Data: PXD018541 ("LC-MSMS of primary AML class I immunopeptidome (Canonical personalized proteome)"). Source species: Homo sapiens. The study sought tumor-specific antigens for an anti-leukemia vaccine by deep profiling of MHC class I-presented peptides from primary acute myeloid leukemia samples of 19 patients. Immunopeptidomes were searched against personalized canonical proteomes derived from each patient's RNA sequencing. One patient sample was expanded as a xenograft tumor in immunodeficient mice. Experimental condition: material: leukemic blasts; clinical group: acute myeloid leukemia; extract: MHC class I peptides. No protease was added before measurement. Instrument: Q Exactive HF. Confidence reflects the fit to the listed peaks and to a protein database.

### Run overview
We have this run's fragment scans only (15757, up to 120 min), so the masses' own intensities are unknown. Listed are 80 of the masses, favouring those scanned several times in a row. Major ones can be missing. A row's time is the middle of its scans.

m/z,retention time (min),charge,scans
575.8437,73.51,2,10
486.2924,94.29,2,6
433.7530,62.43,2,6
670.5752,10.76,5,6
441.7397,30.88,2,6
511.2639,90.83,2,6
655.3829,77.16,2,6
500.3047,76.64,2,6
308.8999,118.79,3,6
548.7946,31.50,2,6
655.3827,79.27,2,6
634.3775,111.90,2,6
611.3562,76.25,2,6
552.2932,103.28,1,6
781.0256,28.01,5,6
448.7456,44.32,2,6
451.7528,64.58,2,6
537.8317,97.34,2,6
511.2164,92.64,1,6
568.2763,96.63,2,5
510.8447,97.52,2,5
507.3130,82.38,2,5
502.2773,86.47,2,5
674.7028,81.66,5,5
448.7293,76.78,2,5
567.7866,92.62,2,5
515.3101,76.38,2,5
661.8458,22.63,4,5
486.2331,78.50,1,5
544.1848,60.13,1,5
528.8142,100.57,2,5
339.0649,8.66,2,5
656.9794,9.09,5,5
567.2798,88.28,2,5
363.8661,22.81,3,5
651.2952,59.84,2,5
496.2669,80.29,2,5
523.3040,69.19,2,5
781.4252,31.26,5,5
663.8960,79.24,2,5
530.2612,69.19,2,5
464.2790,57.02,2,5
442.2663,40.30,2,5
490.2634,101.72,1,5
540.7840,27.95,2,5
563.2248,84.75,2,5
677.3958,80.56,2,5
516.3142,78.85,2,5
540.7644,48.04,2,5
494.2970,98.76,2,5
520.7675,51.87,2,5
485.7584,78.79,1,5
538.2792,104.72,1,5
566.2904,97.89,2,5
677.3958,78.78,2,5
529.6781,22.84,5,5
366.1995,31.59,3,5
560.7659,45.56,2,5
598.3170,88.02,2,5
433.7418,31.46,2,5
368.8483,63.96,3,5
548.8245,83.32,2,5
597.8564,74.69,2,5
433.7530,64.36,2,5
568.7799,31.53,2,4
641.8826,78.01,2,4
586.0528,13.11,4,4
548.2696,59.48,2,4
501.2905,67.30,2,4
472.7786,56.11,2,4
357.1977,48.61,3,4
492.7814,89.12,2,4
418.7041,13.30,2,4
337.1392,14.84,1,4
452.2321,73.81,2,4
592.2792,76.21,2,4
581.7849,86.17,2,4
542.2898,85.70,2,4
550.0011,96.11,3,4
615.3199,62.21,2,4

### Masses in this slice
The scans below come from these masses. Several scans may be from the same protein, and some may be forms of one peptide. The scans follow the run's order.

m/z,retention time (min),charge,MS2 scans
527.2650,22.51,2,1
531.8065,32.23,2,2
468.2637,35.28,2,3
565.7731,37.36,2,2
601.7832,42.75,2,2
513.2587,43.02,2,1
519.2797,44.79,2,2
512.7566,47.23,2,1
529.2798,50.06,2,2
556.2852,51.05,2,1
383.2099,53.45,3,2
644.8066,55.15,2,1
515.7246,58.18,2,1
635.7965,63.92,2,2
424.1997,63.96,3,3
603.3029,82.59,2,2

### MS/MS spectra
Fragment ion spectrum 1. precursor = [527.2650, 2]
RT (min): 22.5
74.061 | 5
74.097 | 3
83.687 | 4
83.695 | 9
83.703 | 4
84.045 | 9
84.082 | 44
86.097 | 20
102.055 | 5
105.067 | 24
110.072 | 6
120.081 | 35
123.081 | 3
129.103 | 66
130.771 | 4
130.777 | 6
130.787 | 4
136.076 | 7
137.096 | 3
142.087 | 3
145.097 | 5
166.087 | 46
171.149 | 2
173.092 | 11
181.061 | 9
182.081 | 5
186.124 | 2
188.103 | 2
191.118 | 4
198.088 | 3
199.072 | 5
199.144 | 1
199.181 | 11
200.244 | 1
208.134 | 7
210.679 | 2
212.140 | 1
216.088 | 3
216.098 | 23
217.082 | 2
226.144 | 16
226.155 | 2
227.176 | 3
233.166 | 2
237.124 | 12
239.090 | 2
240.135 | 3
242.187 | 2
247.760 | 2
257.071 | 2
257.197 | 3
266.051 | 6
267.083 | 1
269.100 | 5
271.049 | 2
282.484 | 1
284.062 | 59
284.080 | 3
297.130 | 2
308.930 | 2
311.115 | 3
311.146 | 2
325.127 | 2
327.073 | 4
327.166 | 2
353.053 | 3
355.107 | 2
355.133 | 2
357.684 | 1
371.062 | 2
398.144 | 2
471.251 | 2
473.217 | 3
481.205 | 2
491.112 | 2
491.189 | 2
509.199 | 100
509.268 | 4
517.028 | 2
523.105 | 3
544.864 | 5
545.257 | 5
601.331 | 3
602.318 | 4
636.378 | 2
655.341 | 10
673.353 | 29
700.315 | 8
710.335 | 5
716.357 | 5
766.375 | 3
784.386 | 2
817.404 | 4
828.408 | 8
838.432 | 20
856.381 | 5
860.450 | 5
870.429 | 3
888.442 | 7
Peak labels: 166.087 y1 +F, 237.124 y2 +A, 710.335 y6, 838.432 y7 +K, 216.098 b2 +SQ, 601.331 b5 +KKE, 716.357 b6 +D, 817.404 b7 +T, 888.442 b8 +A, 198.088 b2-H2O, 199.072 b2-NH3, 327.166 b3-NH3, 870.429 b8-H2O, 188.103 a2, 860.450 a8, 74.061 Imm-T, 84.045 Imm-E-H2O, 84.082 Imm-K-NH3, 102.055 Imm-E, 120.081 Imm-F
Match: SQKKEDTAF (near certain, 99%)
Source protein: Zinc finger CCCH domain-containing protein 13 (ZC3H13, Q5T200)

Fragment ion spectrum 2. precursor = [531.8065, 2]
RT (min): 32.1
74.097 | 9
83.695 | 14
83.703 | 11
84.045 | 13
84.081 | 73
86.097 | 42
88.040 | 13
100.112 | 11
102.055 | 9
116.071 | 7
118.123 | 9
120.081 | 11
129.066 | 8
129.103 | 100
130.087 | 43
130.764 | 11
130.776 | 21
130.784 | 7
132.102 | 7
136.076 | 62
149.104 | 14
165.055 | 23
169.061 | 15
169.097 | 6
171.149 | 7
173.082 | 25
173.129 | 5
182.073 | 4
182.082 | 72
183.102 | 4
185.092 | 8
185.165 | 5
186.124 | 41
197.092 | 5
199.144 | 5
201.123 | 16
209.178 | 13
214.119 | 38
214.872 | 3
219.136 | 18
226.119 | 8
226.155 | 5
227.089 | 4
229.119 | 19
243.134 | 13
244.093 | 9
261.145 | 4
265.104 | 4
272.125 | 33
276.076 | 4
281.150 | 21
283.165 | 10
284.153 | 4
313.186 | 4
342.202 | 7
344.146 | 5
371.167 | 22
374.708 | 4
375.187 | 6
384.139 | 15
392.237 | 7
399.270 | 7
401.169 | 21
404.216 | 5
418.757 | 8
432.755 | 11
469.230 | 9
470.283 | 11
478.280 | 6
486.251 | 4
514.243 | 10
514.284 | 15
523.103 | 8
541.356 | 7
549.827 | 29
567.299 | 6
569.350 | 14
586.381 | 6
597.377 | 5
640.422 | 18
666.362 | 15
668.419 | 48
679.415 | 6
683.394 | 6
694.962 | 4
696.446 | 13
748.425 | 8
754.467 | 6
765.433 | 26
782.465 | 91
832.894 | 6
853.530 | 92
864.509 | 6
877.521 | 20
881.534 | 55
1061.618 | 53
Peak labels: 182.082 y1 +Y, 281.150 y2 +V, 877.521 y7, 470.283 b4, 569.350 b5 +V, 668.419 b6 +V, 782.465 b7 +N, 881.534 b8 +V, 169.061 b2-NH3, 765.433 b7-NH3, 864.509 b8-NH3, 432.755 b8-NH3 2+, 541.356 a5, 640.422 a6, 754.467 a7, 313.186 int VVN, 84.045 Imm-Q-NH3, 84.081 Imm-K-NH3, 136.076 Imm-Y
Match: GQKRVVNVY (near certain, 99%)
Source protein: TATA-binding protein-associated factor 172 (BTAF1, O14981)

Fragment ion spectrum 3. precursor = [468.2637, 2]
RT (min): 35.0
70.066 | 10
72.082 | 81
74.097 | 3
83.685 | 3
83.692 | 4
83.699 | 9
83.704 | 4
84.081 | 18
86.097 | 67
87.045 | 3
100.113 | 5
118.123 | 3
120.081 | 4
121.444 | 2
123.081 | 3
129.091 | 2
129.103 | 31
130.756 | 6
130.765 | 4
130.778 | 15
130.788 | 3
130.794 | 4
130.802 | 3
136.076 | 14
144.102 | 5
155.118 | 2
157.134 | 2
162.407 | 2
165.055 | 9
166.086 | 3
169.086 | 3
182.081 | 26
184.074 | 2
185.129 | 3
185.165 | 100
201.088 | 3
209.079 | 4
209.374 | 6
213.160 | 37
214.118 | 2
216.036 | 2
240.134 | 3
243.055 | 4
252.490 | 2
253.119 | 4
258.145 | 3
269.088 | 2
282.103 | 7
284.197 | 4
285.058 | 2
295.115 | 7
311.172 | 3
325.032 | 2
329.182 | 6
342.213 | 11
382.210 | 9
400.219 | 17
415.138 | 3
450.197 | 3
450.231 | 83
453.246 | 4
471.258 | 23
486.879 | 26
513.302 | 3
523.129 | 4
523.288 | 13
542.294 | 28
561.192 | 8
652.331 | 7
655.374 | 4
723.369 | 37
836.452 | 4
Peak labels: 182.081 y1 +Y, 253.119 y2 +A, 523.288 y5 +KAA, 652.331 y6 +E, 723.369 y7 +A, 836.452 y8 +L, 213.160 b2 +VL, 284.197 b3 +A, 185.165 a2, 157.134 int LA-CO, 185.129 int LA, 201.088 int AE, 214.118 int AAA, 240.134 int EK-H2O, 258.145 int EK, 311.172 int AEK-H2O, 329.182 int AEK, 342.213 int KAAA, 400.219 int AEKA, 72.082 Imm-V, 84.081 Imm-K-NH3, 86.097 Imm-L/I, 136.076 Imm-Y
Match: VLAEKAAAY (near certain, 99%)
Source protein: Fatty acid synthase (FASN, P49327)

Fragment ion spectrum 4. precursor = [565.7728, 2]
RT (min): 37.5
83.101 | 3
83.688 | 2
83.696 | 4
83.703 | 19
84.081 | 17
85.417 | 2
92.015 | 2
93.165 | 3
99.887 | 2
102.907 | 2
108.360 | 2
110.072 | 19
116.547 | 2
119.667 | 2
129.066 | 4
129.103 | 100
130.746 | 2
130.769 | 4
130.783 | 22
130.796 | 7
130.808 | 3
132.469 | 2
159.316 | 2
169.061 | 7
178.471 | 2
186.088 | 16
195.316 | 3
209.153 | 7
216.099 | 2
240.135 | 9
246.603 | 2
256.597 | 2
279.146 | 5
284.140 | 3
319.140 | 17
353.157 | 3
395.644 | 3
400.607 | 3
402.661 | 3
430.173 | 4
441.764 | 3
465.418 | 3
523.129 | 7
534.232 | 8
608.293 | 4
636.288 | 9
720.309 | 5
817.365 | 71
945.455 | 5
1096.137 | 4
Peak labels: 319.140 y2 +HY, 534.232 y4 +SQ, 720.309 y5 +W, 817.365 y6 +P, 945.455 y7 +K, 186.088 b2 +GQ, 430.173 y3-NH3, 169.061 b2-NH3, 353.157 int SQH, 636.288 int PWSQH, 84.081 Imm-K-NH3, 110.072 Imm-H
Match: GQKPWSQHY (near certain, 99%)
Source protein: Heterogeneous nuclear ribonucleoprotein U (HNRNPU, Q00839)

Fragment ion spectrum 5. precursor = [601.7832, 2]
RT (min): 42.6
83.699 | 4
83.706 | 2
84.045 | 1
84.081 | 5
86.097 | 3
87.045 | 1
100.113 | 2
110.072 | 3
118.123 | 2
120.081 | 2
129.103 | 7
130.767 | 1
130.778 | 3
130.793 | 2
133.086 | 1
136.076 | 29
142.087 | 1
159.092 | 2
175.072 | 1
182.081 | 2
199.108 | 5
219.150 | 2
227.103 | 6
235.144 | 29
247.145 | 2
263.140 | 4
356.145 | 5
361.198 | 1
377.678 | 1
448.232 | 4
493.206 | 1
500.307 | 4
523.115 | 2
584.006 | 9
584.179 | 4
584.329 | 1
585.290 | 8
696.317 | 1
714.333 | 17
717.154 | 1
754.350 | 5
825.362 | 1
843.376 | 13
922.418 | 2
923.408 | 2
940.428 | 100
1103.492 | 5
Peak labels: 361.198 y2 +RW, 448.232 y3 +S, 585.290 y4 +H, 714.333 y5 +E, 843.376 y6 +E, 940.428 y7 +P, 1103.492 y8 +Y, 263.140 b2 +VY, 696.317 y5-H2O, 825.362 y6-H2O, 922.418 y7-H2O, 923.408 y7-NH3, 235.144 a2, 199.108 int PE-CO, 227.103 int PE, 356.145 int PEE, 493.206 int PEEH, 84.045 Imm-E-H2O, 110.072 Imm-H, 136.076 Imm-Y, 159.092 Imm-W
Match: VYPEEHSRW (near certain, 99%)
Source protein: Arginine/serine-rich protein 1 (RSRP1, Q9BUV0)

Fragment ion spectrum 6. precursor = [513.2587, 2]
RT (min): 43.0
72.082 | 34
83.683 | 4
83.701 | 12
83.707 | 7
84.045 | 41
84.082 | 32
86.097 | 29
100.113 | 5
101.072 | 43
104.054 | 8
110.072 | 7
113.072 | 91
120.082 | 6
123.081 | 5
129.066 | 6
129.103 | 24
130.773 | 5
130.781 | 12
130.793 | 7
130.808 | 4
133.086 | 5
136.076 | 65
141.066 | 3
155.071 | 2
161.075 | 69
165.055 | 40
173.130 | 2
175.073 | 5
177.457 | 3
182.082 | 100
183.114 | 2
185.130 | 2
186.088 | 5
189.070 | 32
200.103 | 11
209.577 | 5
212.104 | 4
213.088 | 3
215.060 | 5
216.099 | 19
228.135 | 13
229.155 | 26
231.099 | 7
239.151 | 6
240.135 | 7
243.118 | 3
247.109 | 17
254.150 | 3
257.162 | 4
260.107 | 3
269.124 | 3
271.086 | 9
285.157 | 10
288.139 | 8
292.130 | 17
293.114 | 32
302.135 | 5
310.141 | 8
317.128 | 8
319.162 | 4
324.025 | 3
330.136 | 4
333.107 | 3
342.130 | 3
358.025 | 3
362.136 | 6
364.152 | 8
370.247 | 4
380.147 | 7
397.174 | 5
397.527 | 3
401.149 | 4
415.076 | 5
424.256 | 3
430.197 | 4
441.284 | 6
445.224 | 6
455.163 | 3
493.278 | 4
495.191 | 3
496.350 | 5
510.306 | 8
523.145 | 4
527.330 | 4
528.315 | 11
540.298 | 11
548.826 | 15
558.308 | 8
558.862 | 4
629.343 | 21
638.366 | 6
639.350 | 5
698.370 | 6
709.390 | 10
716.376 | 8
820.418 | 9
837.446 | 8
Peak labels: 182.082 y1 +Y, 310.141 y2 +Q, 397.174 y3 +S, 709.390 y6 +KLA, 837.446 y7 +Q, 189.070 b2 +GM, 317.128 b3 +Q, 445.224 b4 +K, 558.308 b5 +L, 629.343 b6 +A, 716.376 b7 +S, 292.130 y2-H2O, 293.114 y2-NH3, 380.147 y3-NH3, 820.418 y7-NH3, 540.298 b5-H2O, 698.370 b7-H2O, 161.075 a2, 370.247 int QKL, 441.284 int QKLA, 84.045 Imm-Q-NH3, 84.082 Imm-K-NH3, 86.097 Imm-L/I, 101.072 Imm-Q, 104.054 Imm-M, 136.076 Imm-Y
Match: GMQKLASQY (near certain, 99%)
Source protein: F-BAR and double SH3 domains protein 2 (FCHSD2, O94868)

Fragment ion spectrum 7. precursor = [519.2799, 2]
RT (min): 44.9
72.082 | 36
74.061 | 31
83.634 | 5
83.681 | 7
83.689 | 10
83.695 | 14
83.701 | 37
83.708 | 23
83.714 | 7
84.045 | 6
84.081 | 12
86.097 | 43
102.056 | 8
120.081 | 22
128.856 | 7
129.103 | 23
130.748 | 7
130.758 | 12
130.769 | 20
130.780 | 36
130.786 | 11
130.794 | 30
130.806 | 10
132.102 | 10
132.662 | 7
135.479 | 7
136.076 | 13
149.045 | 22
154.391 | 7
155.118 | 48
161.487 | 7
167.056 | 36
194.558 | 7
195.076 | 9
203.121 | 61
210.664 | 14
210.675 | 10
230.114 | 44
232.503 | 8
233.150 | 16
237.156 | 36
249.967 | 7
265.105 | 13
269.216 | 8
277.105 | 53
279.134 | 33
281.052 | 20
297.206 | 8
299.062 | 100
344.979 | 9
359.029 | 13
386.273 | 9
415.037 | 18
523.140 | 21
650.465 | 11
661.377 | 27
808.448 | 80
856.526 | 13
Peak labels: 132.102 y1 +L, 233.150 y2 +T, 661.377 y6, 808.448 y7 +F, 230.114 b2 +TQ, 74.061 a1, 72.082 Imm-V, 84.045 Imm-Q-NH3, 86.097 Imm-L/I, 120.081 Imm-F
Match: TQFLDTVTL (likely, 70%); else other (long shot, 30%)
Source protein: Protein FAM135B (FAM135B, Q49AJ0), if the peptide is right

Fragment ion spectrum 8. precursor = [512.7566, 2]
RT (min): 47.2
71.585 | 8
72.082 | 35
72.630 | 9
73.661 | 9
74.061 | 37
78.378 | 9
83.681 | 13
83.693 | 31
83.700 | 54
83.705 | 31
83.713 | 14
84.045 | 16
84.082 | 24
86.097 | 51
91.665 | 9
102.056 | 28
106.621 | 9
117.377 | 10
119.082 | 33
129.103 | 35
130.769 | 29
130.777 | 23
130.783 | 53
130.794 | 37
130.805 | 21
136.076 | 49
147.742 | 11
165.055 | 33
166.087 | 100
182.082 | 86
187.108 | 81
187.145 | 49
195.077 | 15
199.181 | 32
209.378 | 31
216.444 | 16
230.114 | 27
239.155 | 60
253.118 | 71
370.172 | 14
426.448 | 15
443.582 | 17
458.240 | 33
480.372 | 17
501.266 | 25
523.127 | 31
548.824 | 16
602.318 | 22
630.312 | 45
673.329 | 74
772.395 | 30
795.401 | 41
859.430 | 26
Peak labels: 166.087 y1 +F, 253.118 y2 +S, 795.401 y7, 230.114 b2 +TQ, 673.329 b6, 772.395 b7 +V, 859.430 b8 +S, 74.061 a1, 72.082 Imm-V, 84.045 Imm-E-H2O, 102.056 Imm-E
Match: TQGRTEVSF (near certain, 99%)
Source protein: General transcription factor IIF subunit 2 (GTF2F2, P13984)

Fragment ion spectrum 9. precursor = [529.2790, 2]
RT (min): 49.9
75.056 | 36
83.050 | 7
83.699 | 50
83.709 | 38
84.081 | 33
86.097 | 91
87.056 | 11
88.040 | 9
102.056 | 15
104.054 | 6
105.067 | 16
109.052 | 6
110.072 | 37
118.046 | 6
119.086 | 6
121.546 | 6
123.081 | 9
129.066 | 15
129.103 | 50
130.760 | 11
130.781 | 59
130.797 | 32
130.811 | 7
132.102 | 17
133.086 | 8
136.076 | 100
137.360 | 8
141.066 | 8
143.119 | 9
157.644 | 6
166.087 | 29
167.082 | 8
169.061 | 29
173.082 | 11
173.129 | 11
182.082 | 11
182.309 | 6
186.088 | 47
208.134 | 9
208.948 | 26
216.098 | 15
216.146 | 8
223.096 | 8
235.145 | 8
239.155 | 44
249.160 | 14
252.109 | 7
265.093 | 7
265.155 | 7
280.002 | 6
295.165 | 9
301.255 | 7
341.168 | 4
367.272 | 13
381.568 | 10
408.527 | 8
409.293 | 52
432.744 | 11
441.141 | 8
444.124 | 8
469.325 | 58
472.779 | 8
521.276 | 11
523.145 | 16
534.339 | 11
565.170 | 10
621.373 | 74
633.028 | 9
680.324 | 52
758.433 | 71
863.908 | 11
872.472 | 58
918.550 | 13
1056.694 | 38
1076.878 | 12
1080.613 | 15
Peak labels: 166.087 y1 +F, 265.155 y2 +V, 534.339 y4 +RI, 621.373 y5 +S, 758.433 y6 +H, 872.472 y7 +N, 186.088 b2 +GQ, 680.324 b6, 169.061 b2-NH3, 86.097 Imm-L/I, 87.056 Imm-N, 110.072 Imm-H
Match: GQNHSRIVF (near certain, 99%)
Source protein: Gem-associated protein 5 (GEMIN5, Q8TEQ6)

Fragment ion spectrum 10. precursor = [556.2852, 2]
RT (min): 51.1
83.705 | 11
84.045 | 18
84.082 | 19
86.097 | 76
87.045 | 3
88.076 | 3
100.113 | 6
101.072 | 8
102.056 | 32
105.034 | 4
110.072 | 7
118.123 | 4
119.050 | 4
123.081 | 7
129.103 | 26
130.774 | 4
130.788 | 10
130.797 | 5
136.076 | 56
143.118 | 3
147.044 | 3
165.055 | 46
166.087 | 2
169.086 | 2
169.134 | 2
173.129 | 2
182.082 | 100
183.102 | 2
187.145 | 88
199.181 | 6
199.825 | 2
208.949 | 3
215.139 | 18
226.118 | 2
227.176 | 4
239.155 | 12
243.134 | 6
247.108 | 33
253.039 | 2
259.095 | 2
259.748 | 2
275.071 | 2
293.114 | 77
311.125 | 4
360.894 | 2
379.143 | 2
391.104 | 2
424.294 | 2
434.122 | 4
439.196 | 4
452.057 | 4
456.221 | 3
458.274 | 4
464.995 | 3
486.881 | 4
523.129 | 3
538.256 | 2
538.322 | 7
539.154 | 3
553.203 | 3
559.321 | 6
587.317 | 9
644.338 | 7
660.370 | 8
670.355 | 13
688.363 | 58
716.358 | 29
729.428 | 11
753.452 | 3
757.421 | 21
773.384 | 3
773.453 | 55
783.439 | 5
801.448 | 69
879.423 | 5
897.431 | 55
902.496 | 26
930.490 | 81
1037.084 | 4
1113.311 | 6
Peak labels: 182.082 y1 +Y, 311.125 y2 +E, 897.431 y7, 215.139 b2 +TL, 458.274 b4 +SR, 587.317 b5 +E, 688.363 b6 +T, 801.448 b7 +I, 930.490 b8 +E, 293.114 y2-H2O, 879.423 y7-H2O, 670.355 b6-H2O, 783.439 b7-H2O, 187.145 a2, 559.321 a5, 660.370 a6, 773.453 a7, 902.496 a8, 243.134 int IE, 84.045 Imm-E-H2O, 86.097 Imm-L/I, 102.056 Imm-E, 136.076 Imm-Y
Match: TLSRETIEY (near certain, 99%)
Source protein: Centrosomal protein of 57 kDa (CEP57, Q86XR8)

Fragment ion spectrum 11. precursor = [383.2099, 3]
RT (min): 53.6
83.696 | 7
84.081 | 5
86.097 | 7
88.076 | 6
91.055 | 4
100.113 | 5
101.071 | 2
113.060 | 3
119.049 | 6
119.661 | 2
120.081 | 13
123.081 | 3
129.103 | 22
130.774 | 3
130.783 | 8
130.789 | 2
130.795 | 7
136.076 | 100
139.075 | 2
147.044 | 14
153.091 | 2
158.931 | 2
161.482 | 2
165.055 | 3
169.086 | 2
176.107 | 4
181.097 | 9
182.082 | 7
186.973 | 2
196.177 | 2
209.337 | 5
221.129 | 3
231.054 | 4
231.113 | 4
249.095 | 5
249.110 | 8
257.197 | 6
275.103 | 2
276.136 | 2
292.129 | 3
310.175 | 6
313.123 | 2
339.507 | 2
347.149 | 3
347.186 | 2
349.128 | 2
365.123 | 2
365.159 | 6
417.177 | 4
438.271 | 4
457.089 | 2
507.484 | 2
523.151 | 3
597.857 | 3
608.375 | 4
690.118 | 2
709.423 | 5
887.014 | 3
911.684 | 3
Peak labels: 182.082 y1 +Y, 310.175 y2 +K, 438.271 y3 +K, 608.375 y5 +GI, 709.423 y6 +T, 292.129 b2 +YQ, 275.103 b2-NH3, 257.197 int KK, 276.136 int QF, 84.081 Imm-K-NH3, 86.097 Imm-L/I, 101.071 Imm-Q, 120.081 Imm-F, 136.076 Imm-Y
Match: YQFTGIKKY (near certain, 99%)
Source protein: ATP synthase F(0) complex subunit k, mitochondrial (ATP5MK, Q96IX5)

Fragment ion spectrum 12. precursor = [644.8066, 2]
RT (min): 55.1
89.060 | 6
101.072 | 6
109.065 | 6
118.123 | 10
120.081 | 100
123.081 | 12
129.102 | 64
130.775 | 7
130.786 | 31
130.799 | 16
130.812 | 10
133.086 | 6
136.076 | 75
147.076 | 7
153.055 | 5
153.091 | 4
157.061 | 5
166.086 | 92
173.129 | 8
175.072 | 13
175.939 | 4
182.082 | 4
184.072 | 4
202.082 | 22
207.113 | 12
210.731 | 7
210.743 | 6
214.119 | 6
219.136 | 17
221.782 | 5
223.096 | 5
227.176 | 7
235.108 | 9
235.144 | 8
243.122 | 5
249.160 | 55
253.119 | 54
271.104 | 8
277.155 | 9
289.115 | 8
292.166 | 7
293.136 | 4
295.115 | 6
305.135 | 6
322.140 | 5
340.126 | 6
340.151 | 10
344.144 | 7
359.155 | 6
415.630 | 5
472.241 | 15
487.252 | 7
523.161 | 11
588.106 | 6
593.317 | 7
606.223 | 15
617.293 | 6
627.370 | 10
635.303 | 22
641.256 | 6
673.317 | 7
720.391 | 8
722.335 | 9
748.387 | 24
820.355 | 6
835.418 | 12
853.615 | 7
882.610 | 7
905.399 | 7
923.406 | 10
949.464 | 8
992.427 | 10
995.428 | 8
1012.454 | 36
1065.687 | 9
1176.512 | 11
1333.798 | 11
Peak labels: 166.086 y1 +F, 253.119 y2 +S, 340.151 y3 +S, 1012.454 y9, 277.155 b2 +IY, 635.303 b5 +KDD, 748.387 b6 +I, 835.418 b7 +S, 949.464 b8 +N, 235.108 y2-H2O, 322.140 y3-H2O, 995.428 y9-NH3, 617.293 b5-H2O, 249.160 a2, 720.391 a6, 147.076 int SS-CO, 157.061 int SS-H2O, 175.072 int SS, 184.072 int SN-H2O, 202.082 int SN, 271.104 int SNS-H2O, 289.115 int SNS, 292.166 int YK, 344.144 int DDI, 359.155 int KDD, 472.241 int KDDI, 120.081 Imm-F, 136.076 Imm-Y
Match: IYKDDISNSSF (near certain, 99%)
Source protein: Ras-related GTP-binding protein C (RRAGC, Q9HB90)

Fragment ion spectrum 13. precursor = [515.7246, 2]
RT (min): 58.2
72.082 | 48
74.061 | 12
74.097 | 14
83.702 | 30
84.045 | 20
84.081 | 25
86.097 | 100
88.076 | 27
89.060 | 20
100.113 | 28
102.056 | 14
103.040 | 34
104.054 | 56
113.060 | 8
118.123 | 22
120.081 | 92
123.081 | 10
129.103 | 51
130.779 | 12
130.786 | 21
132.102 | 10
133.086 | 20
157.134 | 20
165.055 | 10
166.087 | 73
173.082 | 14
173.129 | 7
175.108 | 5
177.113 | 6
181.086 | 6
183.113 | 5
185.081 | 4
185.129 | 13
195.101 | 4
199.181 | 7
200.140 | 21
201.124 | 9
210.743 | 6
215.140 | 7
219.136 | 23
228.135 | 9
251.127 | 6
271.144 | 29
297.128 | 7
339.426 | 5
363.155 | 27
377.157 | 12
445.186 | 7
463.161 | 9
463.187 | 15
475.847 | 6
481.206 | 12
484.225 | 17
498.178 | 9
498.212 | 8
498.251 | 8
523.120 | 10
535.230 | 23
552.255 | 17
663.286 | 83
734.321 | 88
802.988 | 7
Peak labels: 166.087 y1 +F, 297.128 y2 +M, 377.157 b3 +[Gln->pyro-Glu]-QQH, 535.230 b5 +SA, 663.286 b6 +Q, 734.321 b7 +A, 84.045 a1, 104.054 Imm-M, 120.081 Imm-F
Match: [Gln->pyro-Glu]-QQHSAQAMF (near certain, 99%)
Source protein: Protein sel-1 homolog 1 (SEL1L, Q9UBV2)

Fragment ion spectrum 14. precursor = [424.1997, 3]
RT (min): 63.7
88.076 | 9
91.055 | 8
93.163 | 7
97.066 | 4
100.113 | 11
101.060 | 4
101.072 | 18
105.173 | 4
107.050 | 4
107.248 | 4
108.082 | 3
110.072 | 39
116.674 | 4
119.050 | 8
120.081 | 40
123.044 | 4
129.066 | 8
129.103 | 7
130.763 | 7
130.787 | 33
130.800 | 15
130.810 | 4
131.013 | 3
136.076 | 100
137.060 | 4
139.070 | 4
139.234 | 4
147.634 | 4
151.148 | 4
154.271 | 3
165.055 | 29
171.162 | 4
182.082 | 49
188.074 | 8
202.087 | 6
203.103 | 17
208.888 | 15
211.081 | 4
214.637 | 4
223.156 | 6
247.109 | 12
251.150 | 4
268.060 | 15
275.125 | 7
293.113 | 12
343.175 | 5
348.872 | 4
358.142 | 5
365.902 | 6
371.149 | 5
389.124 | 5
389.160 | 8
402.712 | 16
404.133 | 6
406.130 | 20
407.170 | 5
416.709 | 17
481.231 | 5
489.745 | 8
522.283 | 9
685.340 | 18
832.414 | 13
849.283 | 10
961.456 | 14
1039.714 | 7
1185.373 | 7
Peak labels: 182.082 y1 +Y, 251.150 b2 +HL, 522.283 b4 +RD, 685.340 b5 +Y, 343.175 b5 2+, 832.414 b6 +F, 416.709 b6 2+, 961.456 b7 +E, 481.231 b7 2+, 293.113 y2-NH3, 223.156 a2, 101.072 Imm-Q, 110.072 Imm-H, 120.081 Imm-F, 136.076 Imm-Y
Match: HLRDYFEQY (near certain, 99%)
Source protein: Heterogeneous nuclear ribonucleoprotein A1 (HNRNPA1, P09651) (or a close relative)

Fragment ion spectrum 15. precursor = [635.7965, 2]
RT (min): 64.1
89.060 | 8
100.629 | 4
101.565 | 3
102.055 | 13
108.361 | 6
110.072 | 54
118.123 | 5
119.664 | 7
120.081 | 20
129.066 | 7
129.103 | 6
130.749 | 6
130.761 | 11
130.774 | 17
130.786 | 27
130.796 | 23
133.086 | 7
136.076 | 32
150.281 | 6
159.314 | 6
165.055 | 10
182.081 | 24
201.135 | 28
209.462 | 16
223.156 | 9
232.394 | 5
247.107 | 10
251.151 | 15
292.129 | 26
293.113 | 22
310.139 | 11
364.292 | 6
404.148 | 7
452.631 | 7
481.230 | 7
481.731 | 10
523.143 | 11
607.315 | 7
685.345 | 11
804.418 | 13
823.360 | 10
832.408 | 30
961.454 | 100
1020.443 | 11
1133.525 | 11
Same neutral mass as scan 14, at another charge and at about the same time. Recurring here: that scan's b2, b5, b6, b7, b7 2+ and y1.
Peak labels: 182.081 y1 +Y, 310.139 y2 +Q, 1020.443 y7, 1133.525 y8 +L, 251.151 b2 +HL, 685.345 b5 +RDY, 832.408 b6 +F, 961.454 b7 +E, 481.230 b7 2+, 292.129 y2-H2O, 293.113 y2-NH3, 223.156 a2, 804.418 a6, 102.055 Imm-E, 110.072 Imm-H, 120.081 Imm-F, 136.076 Imm-Y
Match: HLRDYFEQY (near certain, 99%)
Source protein: Heterogeneous nuclear ribonucleoprotein A1 (HNRNPA1, P09651) (or a close relative)

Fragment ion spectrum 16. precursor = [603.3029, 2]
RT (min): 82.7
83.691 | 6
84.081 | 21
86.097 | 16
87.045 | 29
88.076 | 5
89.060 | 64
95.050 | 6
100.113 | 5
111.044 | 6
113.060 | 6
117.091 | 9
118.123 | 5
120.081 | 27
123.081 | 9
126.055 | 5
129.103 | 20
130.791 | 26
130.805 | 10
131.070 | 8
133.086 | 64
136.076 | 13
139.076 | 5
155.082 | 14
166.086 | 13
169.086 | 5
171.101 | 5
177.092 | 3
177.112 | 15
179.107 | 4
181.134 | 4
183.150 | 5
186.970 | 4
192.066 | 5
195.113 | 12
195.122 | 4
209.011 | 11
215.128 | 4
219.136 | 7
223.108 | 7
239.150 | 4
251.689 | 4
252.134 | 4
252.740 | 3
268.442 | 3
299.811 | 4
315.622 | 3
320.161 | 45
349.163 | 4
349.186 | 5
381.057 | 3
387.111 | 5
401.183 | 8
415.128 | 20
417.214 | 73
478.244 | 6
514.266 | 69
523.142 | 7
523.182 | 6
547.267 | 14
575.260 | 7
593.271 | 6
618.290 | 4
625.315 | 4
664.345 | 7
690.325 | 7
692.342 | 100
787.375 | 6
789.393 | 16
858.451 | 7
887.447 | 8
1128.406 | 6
Peak labels: 166.086 y1 +F, 223.108 y2 +G, 320.161 y3 +P, 417.214 y4 +P, 514.266 y5 +P, 478.244 b3 +KYW, 593.271 b4 +D, 692.342 b5 +V, 789.393 b6 +P, 575.260 b4-H2O, 664.345 a5, 155.082 int PG, 195.113 int PP, 252.134 int PPG, 349.186 int PPPG, 401.183 int WDV, 84.081 Imm-K-NH3, 120.081 Imm-F, 136.076 Imm-Y
Match: KYWDVPPPGF (near certain, 99%)
Source protein: Splicing factor U2AF 65 kDa subunit (U2AF2, P26368)

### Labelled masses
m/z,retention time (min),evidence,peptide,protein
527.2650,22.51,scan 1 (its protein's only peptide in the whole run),SQKKEDTAF,ZC3H13 (rests on one peptide)
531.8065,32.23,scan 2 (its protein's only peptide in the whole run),GQKRVVNVY,BTAF1 (rests on one peptide)
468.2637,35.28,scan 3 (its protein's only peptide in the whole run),VLAEKAAAY,FASN (rests on one peptide)
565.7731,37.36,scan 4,GQKPWSQHY,HNRNPU
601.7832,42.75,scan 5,VYPEEHSRW,RSRP1
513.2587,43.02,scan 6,GMQKLASQY,FCHSD2
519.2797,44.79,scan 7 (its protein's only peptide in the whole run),TQFLDTVTL (uncertain),"FAM135B, if the peptide is right (rests on one peptide)"
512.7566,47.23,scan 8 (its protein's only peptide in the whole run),TQGRTEVSF,GTF2F2 (rests on one peptide)
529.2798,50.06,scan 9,GQNHSRIVF,GEMIN5
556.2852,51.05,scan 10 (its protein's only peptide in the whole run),TLSRETIEY,CEP57 (rests on one peptide)
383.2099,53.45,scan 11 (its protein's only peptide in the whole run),YQFTGIKKY,ATP5MK (rests on one peptide)
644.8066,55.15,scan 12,IYKDDISNSSF,RRAGC
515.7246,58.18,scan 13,[Gln->pyro-Glu]-QQHSAQAMF,SEL1L
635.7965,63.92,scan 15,HLRDYFEQY,HNRNPA1 (or a close relative)
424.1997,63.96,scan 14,HLRDYFEQY,HNRNPA1 (or a close relative)
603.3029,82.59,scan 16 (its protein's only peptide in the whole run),KYWDVPPPGF,U2AF2 (rests on one peptide)